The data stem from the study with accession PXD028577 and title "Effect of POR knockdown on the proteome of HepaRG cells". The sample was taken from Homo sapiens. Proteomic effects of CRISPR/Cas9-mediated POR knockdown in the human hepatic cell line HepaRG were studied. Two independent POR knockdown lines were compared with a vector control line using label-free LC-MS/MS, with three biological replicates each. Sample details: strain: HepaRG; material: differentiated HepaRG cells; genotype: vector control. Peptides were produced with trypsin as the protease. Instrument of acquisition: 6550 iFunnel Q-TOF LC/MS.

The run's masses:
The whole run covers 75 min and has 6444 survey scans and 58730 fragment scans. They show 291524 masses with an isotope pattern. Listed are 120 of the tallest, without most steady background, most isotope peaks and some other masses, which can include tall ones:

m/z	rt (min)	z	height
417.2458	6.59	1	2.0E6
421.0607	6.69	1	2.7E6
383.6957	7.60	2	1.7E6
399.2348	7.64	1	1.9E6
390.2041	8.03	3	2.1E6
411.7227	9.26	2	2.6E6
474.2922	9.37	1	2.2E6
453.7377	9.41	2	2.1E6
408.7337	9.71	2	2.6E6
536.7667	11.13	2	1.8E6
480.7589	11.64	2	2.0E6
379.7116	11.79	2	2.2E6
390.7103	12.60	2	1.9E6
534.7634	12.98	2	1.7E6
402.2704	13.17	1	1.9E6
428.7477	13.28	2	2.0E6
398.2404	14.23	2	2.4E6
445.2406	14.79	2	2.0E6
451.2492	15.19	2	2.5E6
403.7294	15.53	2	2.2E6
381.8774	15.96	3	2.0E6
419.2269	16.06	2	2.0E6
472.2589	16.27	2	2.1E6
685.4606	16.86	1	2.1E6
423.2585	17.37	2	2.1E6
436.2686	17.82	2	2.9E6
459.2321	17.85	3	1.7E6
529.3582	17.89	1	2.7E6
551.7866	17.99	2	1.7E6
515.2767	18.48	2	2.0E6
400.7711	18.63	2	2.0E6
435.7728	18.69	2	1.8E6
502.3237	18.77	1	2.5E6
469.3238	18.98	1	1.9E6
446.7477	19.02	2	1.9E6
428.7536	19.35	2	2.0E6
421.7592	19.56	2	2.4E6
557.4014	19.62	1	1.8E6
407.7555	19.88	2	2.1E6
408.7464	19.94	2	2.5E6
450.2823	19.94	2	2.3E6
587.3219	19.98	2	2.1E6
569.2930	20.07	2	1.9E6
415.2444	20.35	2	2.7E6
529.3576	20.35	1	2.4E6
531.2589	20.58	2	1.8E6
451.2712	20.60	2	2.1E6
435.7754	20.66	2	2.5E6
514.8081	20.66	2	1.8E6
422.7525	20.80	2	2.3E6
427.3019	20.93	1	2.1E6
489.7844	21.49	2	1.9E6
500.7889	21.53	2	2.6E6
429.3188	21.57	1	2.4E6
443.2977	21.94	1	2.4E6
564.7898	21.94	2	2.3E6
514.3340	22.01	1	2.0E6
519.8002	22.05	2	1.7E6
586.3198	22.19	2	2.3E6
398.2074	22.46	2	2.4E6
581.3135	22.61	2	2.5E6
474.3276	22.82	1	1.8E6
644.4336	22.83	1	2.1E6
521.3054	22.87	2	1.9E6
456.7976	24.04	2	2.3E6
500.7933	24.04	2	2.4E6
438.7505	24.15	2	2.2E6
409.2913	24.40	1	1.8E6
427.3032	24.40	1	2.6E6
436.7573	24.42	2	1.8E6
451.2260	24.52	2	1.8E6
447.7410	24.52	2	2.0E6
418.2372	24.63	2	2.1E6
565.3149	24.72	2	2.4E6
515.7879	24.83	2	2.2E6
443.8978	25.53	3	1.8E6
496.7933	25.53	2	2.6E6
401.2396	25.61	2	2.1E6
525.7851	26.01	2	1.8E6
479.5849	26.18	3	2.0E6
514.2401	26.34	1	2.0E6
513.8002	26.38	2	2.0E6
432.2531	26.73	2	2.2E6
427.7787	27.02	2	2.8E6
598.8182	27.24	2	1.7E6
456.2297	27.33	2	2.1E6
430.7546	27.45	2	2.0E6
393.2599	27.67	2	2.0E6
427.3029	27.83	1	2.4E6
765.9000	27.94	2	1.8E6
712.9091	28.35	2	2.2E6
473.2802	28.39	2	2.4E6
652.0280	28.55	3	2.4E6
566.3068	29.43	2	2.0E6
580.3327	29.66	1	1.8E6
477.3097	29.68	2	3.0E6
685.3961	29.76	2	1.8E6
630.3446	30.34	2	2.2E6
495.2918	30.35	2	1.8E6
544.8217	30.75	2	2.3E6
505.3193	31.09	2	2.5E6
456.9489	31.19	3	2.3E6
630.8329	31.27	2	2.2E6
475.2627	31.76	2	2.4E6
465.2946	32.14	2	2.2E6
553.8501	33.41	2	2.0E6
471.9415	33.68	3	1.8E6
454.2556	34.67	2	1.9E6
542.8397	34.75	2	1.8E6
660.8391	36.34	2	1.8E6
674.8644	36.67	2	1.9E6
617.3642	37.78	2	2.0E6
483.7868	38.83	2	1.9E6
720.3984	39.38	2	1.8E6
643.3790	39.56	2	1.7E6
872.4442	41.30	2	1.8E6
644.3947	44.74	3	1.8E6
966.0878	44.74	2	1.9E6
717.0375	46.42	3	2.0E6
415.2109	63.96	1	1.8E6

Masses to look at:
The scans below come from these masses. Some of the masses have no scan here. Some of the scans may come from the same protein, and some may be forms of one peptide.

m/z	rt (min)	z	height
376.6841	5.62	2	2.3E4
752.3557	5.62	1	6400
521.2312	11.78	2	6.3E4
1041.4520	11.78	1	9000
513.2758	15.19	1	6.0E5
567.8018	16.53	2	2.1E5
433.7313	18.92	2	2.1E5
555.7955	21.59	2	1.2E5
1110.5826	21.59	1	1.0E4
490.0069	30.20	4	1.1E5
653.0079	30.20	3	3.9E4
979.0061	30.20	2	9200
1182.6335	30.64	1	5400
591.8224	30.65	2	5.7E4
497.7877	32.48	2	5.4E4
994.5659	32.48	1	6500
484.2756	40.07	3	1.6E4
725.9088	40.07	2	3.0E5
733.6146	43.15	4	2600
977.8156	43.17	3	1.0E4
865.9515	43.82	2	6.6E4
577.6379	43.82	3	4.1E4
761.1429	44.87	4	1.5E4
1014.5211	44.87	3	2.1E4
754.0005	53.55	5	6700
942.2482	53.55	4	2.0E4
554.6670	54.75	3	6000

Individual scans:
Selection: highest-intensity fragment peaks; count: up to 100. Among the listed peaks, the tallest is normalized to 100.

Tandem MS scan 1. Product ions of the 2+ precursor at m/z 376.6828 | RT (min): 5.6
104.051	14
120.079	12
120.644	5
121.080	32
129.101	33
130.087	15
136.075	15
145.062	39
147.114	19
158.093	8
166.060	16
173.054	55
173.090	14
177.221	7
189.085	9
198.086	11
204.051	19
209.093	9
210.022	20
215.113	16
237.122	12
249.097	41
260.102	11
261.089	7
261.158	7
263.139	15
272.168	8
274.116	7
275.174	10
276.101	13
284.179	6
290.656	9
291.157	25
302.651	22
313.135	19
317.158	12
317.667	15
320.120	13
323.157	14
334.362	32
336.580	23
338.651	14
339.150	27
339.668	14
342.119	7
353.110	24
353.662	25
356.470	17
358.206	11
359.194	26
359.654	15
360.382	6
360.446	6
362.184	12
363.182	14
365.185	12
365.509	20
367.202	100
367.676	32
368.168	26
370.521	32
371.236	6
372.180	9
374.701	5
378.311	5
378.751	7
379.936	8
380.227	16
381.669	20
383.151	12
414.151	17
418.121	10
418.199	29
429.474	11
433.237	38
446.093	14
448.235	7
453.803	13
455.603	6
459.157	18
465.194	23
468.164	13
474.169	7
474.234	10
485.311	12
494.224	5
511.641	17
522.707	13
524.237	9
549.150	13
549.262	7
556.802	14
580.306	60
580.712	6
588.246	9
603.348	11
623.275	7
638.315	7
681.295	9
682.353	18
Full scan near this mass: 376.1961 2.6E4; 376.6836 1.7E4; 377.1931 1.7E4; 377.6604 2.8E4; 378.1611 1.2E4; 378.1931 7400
Assigned peaks:
147.114: y1 +K
275.174: y2 +Q
433.237: y4 +GT
580.306: y5 +F
290.656: y5++
173.054: b2 +GD
320.120: b3 +F
129.101: y1-H2O
130.087: y1-NH3
358.206: y3-H2O
359.194: y3-NH3
588.246: b6-H2O
145.062: a2
367.676: prec-H2O++
368.168: prec-NH3++
120.079: F immonium
Suggested sequence: GDFGTQK
Est. probability: 85%
From: Importin subunit alpha-4 (KPNA3, O00505) (or a close relative)

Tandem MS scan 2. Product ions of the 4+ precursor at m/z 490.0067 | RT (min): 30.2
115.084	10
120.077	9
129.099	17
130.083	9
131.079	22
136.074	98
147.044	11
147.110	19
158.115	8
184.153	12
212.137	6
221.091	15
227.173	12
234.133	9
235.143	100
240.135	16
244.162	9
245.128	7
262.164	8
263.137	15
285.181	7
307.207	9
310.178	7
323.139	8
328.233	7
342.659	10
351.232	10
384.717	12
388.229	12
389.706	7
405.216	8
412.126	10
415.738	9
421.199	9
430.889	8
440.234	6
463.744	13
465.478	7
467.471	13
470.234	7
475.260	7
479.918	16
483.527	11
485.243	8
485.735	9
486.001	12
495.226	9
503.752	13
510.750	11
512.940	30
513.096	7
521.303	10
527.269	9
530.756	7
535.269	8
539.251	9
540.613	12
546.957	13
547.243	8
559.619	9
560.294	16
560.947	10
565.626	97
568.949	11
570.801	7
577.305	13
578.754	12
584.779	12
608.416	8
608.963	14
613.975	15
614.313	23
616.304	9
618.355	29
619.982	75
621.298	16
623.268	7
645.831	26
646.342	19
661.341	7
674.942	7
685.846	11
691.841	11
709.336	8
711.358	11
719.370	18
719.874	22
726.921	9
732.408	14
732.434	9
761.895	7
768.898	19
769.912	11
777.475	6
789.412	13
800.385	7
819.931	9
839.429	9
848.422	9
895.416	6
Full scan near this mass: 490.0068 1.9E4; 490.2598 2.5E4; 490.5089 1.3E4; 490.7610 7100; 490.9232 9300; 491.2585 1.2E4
Assigned peaks:
147.110: y1 +K
521.303: y4 +FNL
618.355: y5 +P
732.408: y6 +N
789.412: y7 +G
463.744: y8++ +H
577.305: y10++ +IN
645.831: y11++ +H
430.889: y11+++
719.370: y12++ +F
479.918: y12+++
768.898: y13++ +V
512.940: y13+++
565.626: y15+++ +GT
619.982: y16+++ +Y
263.137: b2 +VY
421.199: b4 +GT
839.429: y15-NH3++
245.128: b2-H2O
235.143: a2
221.091: internal-YG
120.077: F immonium
136.074: Y immonium
719.874: y12++ M+1
Suggested sequence: VYGTVFHINHGNPFNLK
Est. probability: 99%
From: Glycine N-acyltransferase (GLYAT, Q6IB77)

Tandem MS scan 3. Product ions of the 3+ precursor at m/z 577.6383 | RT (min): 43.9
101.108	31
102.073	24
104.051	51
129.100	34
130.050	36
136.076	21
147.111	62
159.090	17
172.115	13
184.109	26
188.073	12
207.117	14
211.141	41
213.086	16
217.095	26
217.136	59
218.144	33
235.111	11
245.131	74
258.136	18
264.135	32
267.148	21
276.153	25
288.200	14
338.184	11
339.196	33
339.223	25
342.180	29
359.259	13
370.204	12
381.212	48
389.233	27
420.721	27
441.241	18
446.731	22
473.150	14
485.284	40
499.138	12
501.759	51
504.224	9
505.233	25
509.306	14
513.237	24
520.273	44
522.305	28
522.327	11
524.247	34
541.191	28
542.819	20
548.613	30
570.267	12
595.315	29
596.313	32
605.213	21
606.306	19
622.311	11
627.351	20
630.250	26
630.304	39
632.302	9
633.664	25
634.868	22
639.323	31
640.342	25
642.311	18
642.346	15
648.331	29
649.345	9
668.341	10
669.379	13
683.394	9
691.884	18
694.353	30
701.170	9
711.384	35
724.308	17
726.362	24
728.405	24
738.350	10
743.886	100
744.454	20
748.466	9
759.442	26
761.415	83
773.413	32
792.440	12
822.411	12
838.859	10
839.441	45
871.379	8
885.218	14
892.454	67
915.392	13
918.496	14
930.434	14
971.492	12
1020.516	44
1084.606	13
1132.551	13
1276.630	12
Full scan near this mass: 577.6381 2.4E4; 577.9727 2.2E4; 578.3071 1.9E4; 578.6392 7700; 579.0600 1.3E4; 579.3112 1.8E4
Assigned peaks:
147.111: y1 +K
276.153: y2 +E
389.233: y3 +L
520.273: y4 +M
648.331: y5 +Q
761.415: y6 +L
381.212: y6++
892.454: y7 +M
446.731: y7++
1020.516: y8 +Q
1276.630: y11 +QGA
743.886: y13++ +PL
245.131: b2 +ML
342.180: b3 +P
640.342: b6 +LQG
711.384: b7 +A
839.441: b8 +Q
129.100: y1-H2O
501.759: y8-H2O++
630.304: y11-NH3++
694.353: b7-NH3
822.411: b8-NH3
217.136: a2
211.141: internal-LP
370.204: internal-LQGA
504.224: internal-MLQM
595.315: internal-PLQGAQ
101.108: K immonium
104.051: M immonium
Suggested sequence: MLPLQGAQMLQMLEK
Est. probability: 99%
From: Glycine N-acyltransferase (GLYAT, Q6IB77)

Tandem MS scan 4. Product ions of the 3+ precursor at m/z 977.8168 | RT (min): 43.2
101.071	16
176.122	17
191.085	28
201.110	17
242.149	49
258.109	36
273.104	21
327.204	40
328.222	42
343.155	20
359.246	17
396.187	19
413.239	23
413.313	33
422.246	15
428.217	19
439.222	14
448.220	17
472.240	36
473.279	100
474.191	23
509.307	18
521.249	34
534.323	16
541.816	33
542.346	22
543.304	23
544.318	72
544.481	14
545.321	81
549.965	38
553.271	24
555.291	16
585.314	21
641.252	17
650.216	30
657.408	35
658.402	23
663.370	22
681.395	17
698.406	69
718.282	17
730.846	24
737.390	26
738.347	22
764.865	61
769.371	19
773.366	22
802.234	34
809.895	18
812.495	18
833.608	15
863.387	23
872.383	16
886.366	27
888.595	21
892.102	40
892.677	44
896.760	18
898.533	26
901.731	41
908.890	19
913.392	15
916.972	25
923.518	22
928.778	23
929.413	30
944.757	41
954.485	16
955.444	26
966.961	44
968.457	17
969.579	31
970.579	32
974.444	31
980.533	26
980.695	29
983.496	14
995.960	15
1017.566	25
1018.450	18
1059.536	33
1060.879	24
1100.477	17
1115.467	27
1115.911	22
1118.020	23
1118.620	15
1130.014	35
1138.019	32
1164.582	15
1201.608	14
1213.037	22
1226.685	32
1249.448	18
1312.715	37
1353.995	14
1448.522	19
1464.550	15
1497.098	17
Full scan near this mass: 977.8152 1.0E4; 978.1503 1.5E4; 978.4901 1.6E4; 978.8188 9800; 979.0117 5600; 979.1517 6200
Assigned peaks:
359.246: y3 +LAR
473.279: y4 +N
544.318: y5 +A
657.408: y6 +L
898.533: y8 +QL
969.579: y9 +A
1226.685: y11 +EQ
809.895: y14++ +MTC[+57.0215]
328.222: b3 +LLT
698.406: b6 +LEQ
923.518: b8 +PQ
980.533: b9 +G
995.960: y18-H2O++
681.395: b6-NH3
1164.582: b11-H2O
101.071: Q immonium
970.579: y9 M+1
Suggested sequence: LLTLEQPQGDSMMTC[+57.0215]EQAQLLANLAR
Est. probability: 90%
From: Catechol O-methyltransferase domain-containing protein 1 (COMTD1, Q86VU5)

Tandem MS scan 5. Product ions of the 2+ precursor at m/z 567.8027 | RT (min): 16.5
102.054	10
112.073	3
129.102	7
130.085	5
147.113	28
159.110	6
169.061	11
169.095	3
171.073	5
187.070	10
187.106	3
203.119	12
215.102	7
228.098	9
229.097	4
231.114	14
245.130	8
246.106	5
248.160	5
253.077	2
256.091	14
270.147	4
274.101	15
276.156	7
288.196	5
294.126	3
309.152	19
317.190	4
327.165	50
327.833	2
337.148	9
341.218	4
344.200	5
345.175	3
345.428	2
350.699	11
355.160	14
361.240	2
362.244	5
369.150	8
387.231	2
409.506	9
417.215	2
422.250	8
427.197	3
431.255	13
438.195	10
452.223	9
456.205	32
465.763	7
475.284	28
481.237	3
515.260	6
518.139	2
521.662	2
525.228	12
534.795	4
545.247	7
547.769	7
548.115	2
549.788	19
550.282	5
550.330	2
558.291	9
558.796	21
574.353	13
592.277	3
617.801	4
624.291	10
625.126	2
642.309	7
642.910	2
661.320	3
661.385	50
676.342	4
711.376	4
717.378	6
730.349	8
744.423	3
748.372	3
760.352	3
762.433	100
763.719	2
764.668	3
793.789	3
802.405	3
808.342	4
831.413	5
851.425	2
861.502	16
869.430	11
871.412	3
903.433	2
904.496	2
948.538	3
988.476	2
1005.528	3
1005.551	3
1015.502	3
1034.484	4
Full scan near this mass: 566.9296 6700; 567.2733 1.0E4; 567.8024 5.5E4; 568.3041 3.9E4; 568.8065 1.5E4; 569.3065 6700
Assigned peaks:
147.113: y1 +K
248.160: y2 +T
361.240: y3 +L
475.284: y4 +N
574.353: y5 +V
661.385: y6 +S
762.433: y7 +T
861.502: y8 +V
431.255: y8++
948.538: y9 +S
1005.551: y10 +G
187.070: b2 +EG
274.101: b3 +S
988.476: b10
129.102: y1-H2O
130.085: y1-NH3
744.423: y7-H2O
422.250: y8-H2O++
465.763: y9-H2O++
169.061: b2-H2O
256.091: b3-H2O
355.160: b4-H2O
456.205: b5-H2O
642.309: b7-H2O
869.430: b9-H2O
102.054: a1
246.106: a3
558.796: prec-H2O++
159.110: internal-SV-CO
169.095: internal-SV-H2O
187.106: internal-SV
345.175: internal-GSVT
Suggested sequence: EGSVTSVNLTK
Est. probability: 99%
From: Aminoacylase-1 (ACY1, Q03154)

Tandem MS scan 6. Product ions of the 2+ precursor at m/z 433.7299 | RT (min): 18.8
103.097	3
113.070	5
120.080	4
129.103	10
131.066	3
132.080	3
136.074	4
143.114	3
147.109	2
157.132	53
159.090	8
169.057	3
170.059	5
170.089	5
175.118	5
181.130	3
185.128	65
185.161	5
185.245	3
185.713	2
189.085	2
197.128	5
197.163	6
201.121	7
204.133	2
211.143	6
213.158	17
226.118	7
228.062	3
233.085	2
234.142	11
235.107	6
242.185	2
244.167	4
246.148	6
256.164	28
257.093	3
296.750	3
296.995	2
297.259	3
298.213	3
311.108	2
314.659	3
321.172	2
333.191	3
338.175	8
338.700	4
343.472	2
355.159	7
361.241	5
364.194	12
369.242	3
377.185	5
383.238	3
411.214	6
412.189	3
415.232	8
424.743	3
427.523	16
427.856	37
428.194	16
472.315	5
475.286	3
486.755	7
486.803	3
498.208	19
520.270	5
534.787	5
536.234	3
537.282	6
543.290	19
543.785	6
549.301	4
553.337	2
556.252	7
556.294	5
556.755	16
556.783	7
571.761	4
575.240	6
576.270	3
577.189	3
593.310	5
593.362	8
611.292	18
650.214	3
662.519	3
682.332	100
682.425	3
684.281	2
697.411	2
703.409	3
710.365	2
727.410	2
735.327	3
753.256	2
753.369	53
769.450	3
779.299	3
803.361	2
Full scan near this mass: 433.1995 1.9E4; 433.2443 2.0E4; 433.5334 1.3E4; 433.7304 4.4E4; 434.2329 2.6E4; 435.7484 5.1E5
Assigned peaks:
175.118: y1 +R
338.175: y2 +Y
498.208: y3 +C[+57.0215]
611.292: y4 +L
682.332: y5 +A
753.369: y6 +A
377.185: y6++
185.128: b2 +LA
256.164: b3 +A
369.242: b4 +L
157.132: a2
136.074: Y immonium
Suggested sequence: LAALC[+57.0215]YR
Est. probability: 98%
From: Probable D-lactate dehydrogenase, mitochondrial (LDHD, Q86WU2) (or a close relative)

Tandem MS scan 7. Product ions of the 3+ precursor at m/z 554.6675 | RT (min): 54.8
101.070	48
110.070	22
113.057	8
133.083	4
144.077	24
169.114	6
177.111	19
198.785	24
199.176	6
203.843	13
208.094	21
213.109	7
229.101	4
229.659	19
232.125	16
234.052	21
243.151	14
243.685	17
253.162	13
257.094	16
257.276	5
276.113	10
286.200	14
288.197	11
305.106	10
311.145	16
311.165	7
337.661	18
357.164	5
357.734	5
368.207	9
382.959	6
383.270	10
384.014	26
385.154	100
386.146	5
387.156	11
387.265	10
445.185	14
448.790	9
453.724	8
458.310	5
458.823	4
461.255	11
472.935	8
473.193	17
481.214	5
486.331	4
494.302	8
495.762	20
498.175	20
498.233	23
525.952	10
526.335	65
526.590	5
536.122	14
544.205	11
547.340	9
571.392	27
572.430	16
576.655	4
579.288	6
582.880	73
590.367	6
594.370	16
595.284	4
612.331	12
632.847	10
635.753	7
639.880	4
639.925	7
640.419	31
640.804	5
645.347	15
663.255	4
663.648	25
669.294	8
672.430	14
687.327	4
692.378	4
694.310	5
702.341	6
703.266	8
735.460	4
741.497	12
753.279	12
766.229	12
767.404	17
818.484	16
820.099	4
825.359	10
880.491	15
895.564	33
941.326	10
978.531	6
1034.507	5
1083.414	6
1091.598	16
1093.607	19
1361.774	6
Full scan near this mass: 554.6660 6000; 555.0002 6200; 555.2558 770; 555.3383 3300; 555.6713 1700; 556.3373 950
Assigned peaks:
288.197: y2 +LR
387.265: y3 +V
458.310: y4 +A
229.659: y4++
571.392: y5 +L
286.200: y5++
741.497: y7 +GI
895.564: y9 +PG
526.335: y10++ +R
582.880: y11++ +L
257.094: b2 +C[+39.9949]L
385.154: b3 +Q
498.233: b4 +L
461.255: b8++
978.531: b9 +G
1091.598: b10 +I
481.214: b4-NH3
229.101: a2
357.164: a3
101.070: Q immonium
Suggested sequence: C[+39.9949]LQLLRPGGILAVLR
Est. probability: 75%
From: Catechol O-methyltransferase domain-containing protein 1 (COMTD1, Q86VU5), if the peptide is right

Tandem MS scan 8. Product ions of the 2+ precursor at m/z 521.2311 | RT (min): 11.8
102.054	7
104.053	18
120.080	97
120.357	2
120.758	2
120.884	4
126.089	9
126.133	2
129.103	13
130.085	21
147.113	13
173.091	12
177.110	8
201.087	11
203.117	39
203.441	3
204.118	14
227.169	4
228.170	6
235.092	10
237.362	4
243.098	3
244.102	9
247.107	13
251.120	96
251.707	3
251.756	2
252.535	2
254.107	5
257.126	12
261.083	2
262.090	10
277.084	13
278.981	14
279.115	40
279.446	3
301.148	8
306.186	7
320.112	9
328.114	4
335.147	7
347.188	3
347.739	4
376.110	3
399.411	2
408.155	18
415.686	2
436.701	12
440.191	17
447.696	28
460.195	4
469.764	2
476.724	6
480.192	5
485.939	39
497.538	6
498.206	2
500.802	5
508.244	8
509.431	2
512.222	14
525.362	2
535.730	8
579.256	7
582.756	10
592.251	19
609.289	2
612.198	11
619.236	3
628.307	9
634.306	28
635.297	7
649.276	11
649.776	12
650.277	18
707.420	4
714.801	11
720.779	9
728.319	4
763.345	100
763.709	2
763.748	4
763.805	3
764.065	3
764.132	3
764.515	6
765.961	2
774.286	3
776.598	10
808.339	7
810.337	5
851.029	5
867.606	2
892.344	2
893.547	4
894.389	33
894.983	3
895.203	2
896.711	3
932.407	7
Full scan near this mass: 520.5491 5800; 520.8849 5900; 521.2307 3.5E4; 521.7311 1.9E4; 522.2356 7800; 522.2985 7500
Assigned peaks:
147.113: y1 +K
347.188: y3 +AE
634.306: y6 +DTA
763.345: y7 +E
894.389: y8 +M
447.696: y8++
279.115: b2 +FM
408.155: b3 +E
129.103: y1-H2O
130.085: y1-NH3
251.120: a2
512.222: prec-H2O++
173.091: internal-TA
201.087: internal-AE
102.054: E immonium
104.053: M immonium
120.080: F immonium
Suggested sequence: FMEDTAAEK
Est. probability: 98%
From: Aminoacylase-1 (ACY1, Q03154)

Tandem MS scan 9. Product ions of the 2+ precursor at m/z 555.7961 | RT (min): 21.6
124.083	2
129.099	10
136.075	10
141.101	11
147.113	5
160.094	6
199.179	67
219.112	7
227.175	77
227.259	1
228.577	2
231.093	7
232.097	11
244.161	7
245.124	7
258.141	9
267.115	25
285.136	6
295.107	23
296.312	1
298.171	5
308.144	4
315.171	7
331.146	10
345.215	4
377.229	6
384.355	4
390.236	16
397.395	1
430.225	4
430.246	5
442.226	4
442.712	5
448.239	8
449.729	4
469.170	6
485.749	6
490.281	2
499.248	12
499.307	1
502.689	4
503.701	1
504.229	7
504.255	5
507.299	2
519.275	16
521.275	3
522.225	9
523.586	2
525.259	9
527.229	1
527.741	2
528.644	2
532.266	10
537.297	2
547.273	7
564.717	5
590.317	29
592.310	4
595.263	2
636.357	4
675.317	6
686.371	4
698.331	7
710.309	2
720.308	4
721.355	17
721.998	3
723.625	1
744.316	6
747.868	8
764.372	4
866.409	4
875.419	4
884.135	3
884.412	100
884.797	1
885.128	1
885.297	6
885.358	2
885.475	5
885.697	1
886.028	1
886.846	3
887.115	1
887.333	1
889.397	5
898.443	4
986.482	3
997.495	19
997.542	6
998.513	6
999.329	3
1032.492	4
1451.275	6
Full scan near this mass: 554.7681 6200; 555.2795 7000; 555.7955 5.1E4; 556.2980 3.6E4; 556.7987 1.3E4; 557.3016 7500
Assigned peaks:
147.113: y1 +K
448.239: y4 +ETA
519.275: y5 +A
590.317: y6 +A
721.355: y7 +M
884.412: y8 +Y
442.712: y8++
997.495: y9 +L
499.248: y9++
227.175: b2 +IL
390.236: b3 +Y
521.275: b4 +M
592.310: b5 +A
430.225: y4-H2O
866.409: y8-H2O
875.419: b8-H2O
199.179: a2
547.273: prec-NH3++
267.115: internal-YM-CO
295.107: internal-YM
136.075: Y immonium
Suggested sequence: ILYMAAETAK
Est. probability: 99%
From: Glycine N-acyltransferase (GLYAT, Q6IB77)

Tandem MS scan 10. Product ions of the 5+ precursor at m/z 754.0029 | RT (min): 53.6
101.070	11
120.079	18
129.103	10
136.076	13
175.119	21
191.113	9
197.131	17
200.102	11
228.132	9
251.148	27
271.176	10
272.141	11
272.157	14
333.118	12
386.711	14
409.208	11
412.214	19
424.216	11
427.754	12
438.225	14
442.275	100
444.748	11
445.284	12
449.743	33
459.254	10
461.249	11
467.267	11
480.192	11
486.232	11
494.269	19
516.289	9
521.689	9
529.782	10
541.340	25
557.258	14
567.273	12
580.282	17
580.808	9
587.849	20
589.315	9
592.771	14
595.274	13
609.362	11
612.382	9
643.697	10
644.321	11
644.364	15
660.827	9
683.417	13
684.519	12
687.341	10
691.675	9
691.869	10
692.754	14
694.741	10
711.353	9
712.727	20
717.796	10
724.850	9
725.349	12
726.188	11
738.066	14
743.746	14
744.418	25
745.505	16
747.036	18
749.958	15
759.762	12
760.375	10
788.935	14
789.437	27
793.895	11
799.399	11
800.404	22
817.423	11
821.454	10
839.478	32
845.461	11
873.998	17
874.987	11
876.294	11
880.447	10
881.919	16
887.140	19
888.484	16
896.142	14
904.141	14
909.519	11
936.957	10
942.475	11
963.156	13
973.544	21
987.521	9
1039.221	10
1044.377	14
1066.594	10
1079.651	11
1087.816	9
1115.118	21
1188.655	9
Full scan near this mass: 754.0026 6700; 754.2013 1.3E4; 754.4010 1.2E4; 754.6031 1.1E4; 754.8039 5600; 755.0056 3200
Assigned peaks:
175.119: y1 +R
442.275: y4 +PVA
541.340: y5 +V
271.176: y5++
612.382: y6 +A
683.417: y7 +A
587.849: y11++
788.935: y15++
873.998: y17++ +AV
909.519: y18++ +A
973.544: y19++ +Q
1066.594: y21++ +SV
1115.118: y22++ +P
743.746: y22+++
1188.655: y23++ +F
251.148: b2 +LH
516.289: b5 +PAP
817.423: b8 +EAT
409.208: b8++
987.521: b10 +VA
494.269: b10++
529.782: b11++ +A
799.399: b8-H2O
449.743: b9-H2O++
760.375: b15-H2O++
272.157: internal-ATV
412.214: internal-PSVQ
480.192: internal-TC[+57.0215]AF
567.273: internal-PAPEAT
101.070: Q immonium
120.079: F immonium
789.437: y15++ M+1
Suggested sequence: LHPAPEATVAATC[+57.0215]AFPSVQAAVDSTVHILQAAVPVAR
Est. probability: 99%
From: Probable D-lactate dehydrogenase, mitochondrial (LDHD, Q86WU2)

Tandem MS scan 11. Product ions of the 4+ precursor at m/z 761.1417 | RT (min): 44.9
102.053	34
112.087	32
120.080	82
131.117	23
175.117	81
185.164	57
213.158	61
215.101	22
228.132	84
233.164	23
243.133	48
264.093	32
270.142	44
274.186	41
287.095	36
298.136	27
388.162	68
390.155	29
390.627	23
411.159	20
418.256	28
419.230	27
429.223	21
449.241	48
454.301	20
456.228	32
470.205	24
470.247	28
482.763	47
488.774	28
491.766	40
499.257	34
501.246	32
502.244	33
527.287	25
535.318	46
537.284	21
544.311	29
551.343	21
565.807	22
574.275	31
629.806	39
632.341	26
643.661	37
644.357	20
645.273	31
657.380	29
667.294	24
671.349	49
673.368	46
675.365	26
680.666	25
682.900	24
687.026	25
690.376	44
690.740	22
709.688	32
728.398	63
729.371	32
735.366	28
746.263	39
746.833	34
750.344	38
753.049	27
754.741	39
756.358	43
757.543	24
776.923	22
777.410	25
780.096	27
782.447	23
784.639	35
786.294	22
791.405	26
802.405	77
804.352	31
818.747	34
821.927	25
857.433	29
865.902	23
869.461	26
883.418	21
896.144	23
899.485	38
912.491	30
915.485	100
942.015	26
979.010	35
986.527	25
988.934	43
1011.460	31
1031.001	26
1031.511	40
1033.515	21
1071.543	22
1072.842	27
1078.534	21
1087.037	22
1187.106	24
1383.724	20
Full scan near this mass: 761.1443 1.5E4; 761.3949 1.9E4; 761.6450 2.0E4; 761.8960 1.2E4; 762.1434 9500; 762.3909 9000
Assigned peaks:
175.117: y1 +R
544.311: y4 +QLQ
673.368: y5 +E
802.405: y6 +E
915.485: y7 +L
986.527: y8 +A
1087.037: y18++
228.132: b2 +LN
388.162: b3 +C[+57.0215]
501.246: b4 +L
671.349: b6 +VA
869.461: b8 +PT
527.287: y4-NH3
449.241: y7-H2O++
1078.534: y18-NH3++
270.142: internal-APT
102.053: E immonium
112.087: R-NH3 immonium
120.080: F immonium
Suggested sequence: LNC[+57.0215]LVAPTLFLEFHGSQQALEEQLQR
Est. probability: 90%
From: Probable D-lactate dehydrogenase, mitochondrial (LDHD, Q86WU2)

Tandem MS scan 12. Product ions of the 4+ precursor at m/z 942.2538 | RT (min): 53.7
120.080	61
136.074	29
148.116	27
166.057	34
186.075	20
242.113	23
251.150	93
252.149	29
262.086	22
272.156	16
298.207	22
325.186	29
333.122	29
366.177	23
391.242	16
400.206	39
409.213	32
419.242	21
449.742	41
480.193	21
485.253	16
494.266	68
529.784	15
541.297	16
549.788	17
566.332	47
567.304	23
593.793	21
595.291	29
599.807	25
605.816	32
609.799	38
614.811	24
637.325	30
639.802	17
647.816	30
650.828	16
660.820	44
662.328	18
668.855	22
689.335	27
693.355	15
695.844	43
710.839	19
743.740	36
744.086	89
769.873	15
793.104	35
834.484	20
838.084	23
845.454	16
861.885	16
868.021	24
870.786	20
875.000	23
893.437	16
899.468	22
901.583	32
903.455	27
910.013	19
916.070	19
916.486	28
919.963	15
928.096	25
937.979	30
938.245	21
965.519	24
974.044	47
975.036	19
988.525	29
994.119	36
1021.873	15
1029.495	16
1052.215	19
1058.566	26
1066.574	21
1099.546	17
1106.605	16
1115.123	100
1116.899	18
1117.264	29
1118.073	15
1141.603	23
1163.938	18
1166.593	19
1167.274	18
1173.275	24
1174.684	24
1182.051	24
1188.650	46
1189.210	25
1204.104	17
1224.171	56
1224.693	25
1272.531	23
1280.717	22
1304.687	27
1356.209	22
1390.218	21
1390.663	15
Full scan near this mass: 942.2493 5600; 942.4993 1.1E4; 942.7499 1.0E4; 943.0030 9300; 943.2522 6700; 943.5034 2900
The same neutral mass as scan 10, in a different charge state and at about the same time. Recurring here: that scan's b2, b8++, b10++, b11++, y21++, y22++, y22+++ and y23++.
Assigned peaks:
1174.684: y11
1066.574: y21++
1115.123: y22++ +P
743.740: y22+++
1188.650: y23++ +F
1224.171: y24++ +A
1390.218: y27++ +ATC[+57.0215]
251.150: b2 +LH
419.242: b4 +PA
409.213: b8++
916.486: b9 +V
494.266: b10++ +A
1058.566: b11 +A
529.784: b11++
1390.663: b14 +TC[+57.0215]A
695.844: b14++
1052.215: b31+++
1106.605: y22-NH3++
400.206: b8-H2O++
449.742: b9-H2O++
485.253: b10-H2O++
1141.603: b12-H2O
391.242: a4
937.979: prec-NH3++++
333.122: internal-ATC[+57.0215]
480.193: internal-TC[+57.0215]AF
120.080: F immonium
Suggested sequence: LHPAPEATVAATC[+57.0215]AFPSVQAAVDSTVHILQAAVPVAR
Est. probability: 90%
From: Probable D-lactate dehydrogenase, mitochondrial (LDHD, Q86WU2)

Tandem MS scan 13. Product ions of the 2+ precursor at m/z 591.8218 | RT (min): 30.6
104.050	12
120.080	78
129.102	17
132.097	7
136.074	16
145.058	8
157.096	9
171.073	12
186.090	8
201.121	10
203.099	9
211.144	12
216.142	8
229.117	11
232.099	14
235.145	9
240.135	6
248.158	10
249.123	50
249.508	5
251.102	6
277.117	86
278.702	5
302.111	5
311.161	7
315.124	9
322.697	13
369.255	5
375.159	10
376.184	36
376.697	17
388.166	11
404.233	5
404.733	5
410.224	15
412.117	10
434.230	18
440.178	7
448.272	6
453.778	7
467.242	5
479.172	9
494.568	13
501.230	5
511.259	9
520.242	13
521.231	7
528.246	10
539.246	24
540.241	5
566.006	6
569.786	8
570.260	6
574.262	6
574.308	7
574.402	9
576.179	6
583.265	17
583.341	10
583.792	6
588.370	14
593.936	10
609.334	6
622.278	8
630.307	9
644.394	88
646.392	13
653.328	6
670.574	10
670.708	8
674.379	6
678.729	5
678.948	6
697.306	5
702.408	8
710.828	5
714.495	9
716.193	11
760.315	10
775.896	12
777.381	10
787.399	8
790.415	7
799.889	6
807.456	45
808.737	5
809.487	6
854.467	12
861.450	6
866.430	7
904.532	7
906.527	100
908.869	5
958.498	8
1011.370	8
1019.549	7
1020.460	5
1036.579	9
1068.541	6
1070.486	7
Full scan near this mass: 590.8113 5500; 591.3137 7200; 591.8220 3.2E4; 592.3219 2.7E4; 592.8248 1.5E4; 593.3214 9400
Assigned peaks:
248.158: y2 +TK
448.272: y4 +SL
644.394: y6 +PV
322.697: y6++
807.456: y7 +Y
404.233: y7++
906.527: y8 +V
277.117: b2 +FE
376.184: b3 +V
539.246: b4 +Y
129.102: y1-H2O
521.231: b4-H2O
249.123: a2
201.121: internal-SL
229.117: internal-EV
120.080: F immonium
136.074: Y immonium
Suggested sequence: FEVYPVSLTK
Est. probability: 99%
From: UDP-glucuronosyltransferase 2B4 (UGT2B4, P06133)

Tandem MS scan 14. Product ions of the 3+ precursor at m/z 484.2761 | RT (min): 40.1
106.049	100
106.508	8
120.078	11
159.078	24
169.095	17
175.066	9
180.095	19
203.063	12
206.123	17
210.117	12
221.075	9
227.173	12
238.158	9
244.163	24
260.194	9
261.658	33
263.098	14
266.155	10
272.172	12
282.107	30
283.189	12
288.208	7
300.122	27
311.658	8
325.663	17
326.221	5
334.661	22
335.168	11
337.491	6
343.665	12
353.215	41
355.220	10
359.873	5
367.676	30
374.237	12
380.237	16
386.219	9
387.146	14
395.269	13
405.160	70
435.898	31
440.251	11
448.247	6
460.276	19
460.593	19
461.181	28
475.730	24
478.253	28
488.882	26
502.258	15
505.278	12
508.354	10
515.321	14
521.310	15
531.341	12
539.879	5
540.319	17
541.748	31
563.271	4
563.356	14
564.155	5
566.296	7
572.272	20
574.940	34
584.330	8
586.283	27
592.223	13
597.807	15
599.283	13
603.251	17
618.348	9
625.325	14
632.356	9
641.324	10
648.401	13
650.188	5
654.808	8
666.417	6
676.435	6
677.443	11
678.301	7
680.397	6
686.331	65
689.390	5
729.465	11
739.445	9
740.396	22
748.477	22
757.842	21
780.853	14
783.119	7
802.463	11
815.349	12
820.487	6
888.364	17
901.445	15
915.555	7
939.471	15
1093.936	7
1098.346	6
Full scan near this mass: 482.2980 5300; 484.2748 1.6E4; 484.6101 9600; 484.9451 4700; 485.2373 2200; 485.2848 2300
Assigned peaks:
106.049: y1 +S
221.075: y2 +D
405.160: y4 +PS
686.331: y7 +PAL
227.173: b2 +LL
395.269: b4 +PA
508.354: b5 +L
666.417: b7 +AS
203.063: y2-H2O
387.146: y4-H2O
648.401: b7-H2O
915.555: b10-H2O
353.215: internal-PALA
440.251: internal-PALAS
Suggested sequence: LLPALASVPALPSDS
Est. probability: 99%
From: Aminoacylase-1 (ACY1, Q03154)

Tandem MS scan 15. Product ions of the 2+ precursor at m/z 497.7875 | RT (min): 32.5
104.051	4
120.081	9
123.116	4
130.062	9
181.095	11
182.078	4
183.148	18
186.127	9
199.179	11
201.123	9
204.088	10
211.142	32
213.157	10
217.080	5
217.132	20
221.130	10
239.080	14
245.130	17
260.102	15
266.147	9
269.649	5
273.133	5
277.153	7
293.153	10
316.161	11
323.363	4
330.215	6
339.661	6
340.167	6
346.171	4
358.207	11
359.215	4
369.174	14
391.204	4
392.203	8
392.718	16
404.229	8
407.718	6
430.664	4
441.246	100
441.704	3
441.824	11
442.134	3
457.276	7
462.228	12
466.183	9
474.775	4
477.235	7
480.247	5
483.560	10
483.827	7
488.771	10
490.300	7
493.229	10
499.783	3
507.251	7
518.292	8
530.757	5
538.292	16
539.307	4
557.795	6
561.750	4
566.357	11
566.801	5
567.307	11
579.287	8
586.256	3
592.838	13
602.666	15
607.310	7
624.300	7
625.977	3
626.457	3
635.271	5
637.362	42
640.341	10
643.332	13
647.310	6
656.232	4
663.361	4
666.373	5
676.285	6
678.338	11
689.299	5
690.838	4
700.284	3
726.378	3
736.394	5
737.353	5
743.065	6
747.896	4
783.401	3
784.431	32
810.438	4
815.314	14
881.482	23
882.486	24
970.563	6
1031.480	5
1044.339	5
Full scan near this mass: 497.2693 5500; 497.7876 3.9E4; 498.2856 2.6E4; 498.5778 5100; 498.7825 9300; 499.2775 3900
Assigned peaks:
538.292: y4
269.649: y4++
637.362: y5 +V
784.431: y6 +F
392.718: y6++
881.482: y7 +P
441.246: y7++
211.142: b2 +IP
358.207: b3 +F
457.276: b4 +V
183.148: a2
330.215: a3
120.081: F immonium
882.486: y7 M+1
Suggested sequence: IPFVYSLR
Est. probability: 95%
From: UDP-glucuronosyltransferase 2B4 (UGT2B4, P06133)

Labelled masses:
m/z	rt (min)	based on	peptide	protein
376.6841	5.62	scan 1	GDFGTQK	KPNA3 (or a close relative)
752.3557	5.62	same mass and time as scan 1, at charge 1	GDFGTQK	KPNA3 (or a close relative)
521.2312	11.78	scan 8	FMEDTAAEK	ACY1
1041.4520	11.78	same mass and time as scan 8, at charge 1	FMEDTAAEK	ACY1
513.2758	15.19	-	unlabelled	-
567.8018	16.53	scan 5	EGSVTSVNLTK	ACY1
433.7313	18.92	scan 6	LAALC[+57.0215]YR	LDHD (or a close relative)
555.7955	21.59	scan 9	ILYMAAETAK	GLYAT
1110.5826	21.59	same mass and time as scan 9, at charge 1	ILYMAAETAK	GLYAT
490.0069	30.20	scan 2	VYGTVFHINHGNPFNLK	GLYAT
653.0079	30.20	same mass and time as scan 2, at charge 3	VYGTVFHINHGNPFNLK	GLYAT
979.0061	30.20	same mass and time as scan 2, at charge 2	VYGTVFHINHGNPFNLK	GLYAT
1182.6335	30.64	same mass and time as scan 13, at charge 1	FEVYPVSLTK	UGT2B4
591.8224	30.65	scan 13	FEVYPVSLTK	UGT2B4
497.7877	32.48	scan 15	IPFVYSLR	UGT2B4
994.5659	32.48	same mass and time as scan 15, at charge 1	IPFVYSLR	UGT2B4
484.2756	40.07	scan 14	LLPALASVPALPSDS	ACY1
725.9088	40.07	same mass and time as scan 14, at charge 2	LLPALASVPALPSDS	ACY1
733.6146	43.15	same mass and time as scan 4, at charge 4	LLTLEQPQGDSMMTC[+57.0215]EQAQLLANLAR	COMTD1
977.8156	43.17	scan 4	LLTLEQPQGDSMMTC[+57.0215]EQAQLLANLAR	COMTD1
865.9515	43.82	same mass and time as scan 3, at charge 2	MLPLQGAQMLQMLEK	GLYAT
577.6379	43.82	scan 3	MLPLQGAQMLQMLEK	GLYAT
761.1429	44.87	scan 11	LNC[+57.0215]LVAPTLFLEFHGSQQALEEQLQR	LDHD
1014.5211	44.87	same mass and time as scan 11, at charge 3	LNC[+57.0215]LVAPTLFLEFHGSQQALEEQLQR	LDHD
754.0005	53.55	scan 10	LHPAPEATVAATC[+57.0215]AFPSVQAAVDSTVHILQAAVPVAR	LDHD
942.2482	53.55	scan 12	LHPAPEATVAATC[+57.0215]AFPSVQAAVDSTVHILQAAVPVAR	LDHD
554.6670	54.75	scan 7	C[+39.9949]LQLLRPGGILAVLR (uncertain)	COMTD1, if the peptide is right

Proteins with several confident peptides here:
- Scans 2, 3 and 9: 3 peptides of Glycine N-acyltransferase (GLYAT, Q6IB77). These scans cover residues 2-16, 28-44 and 132-141 of its 296 residues.
- Scans 5, 8 and 14: 3 peptides of Aminoacylase-1 (ACY1, Q03154). These scans cover residues 210-218, 245-255 and 394-408 of its 408 residues.
- Scans 6, 10, 11 and 12: 3 peptides of Probable D-lactate dehydrogenase, mitochondrial (LDHD, Q86WU2). These scans cover residues 81-87, 262-298 and 316-341 of its 507 residues. 1 of the peptides could also come from a close relative.
- Scans 13 and 15: 2 peptides of UDP-glucuronosyltransferase 2B4 (UGT2B4, P06133). These scans cover residues 74-83 and 166-173 of its 528 residues.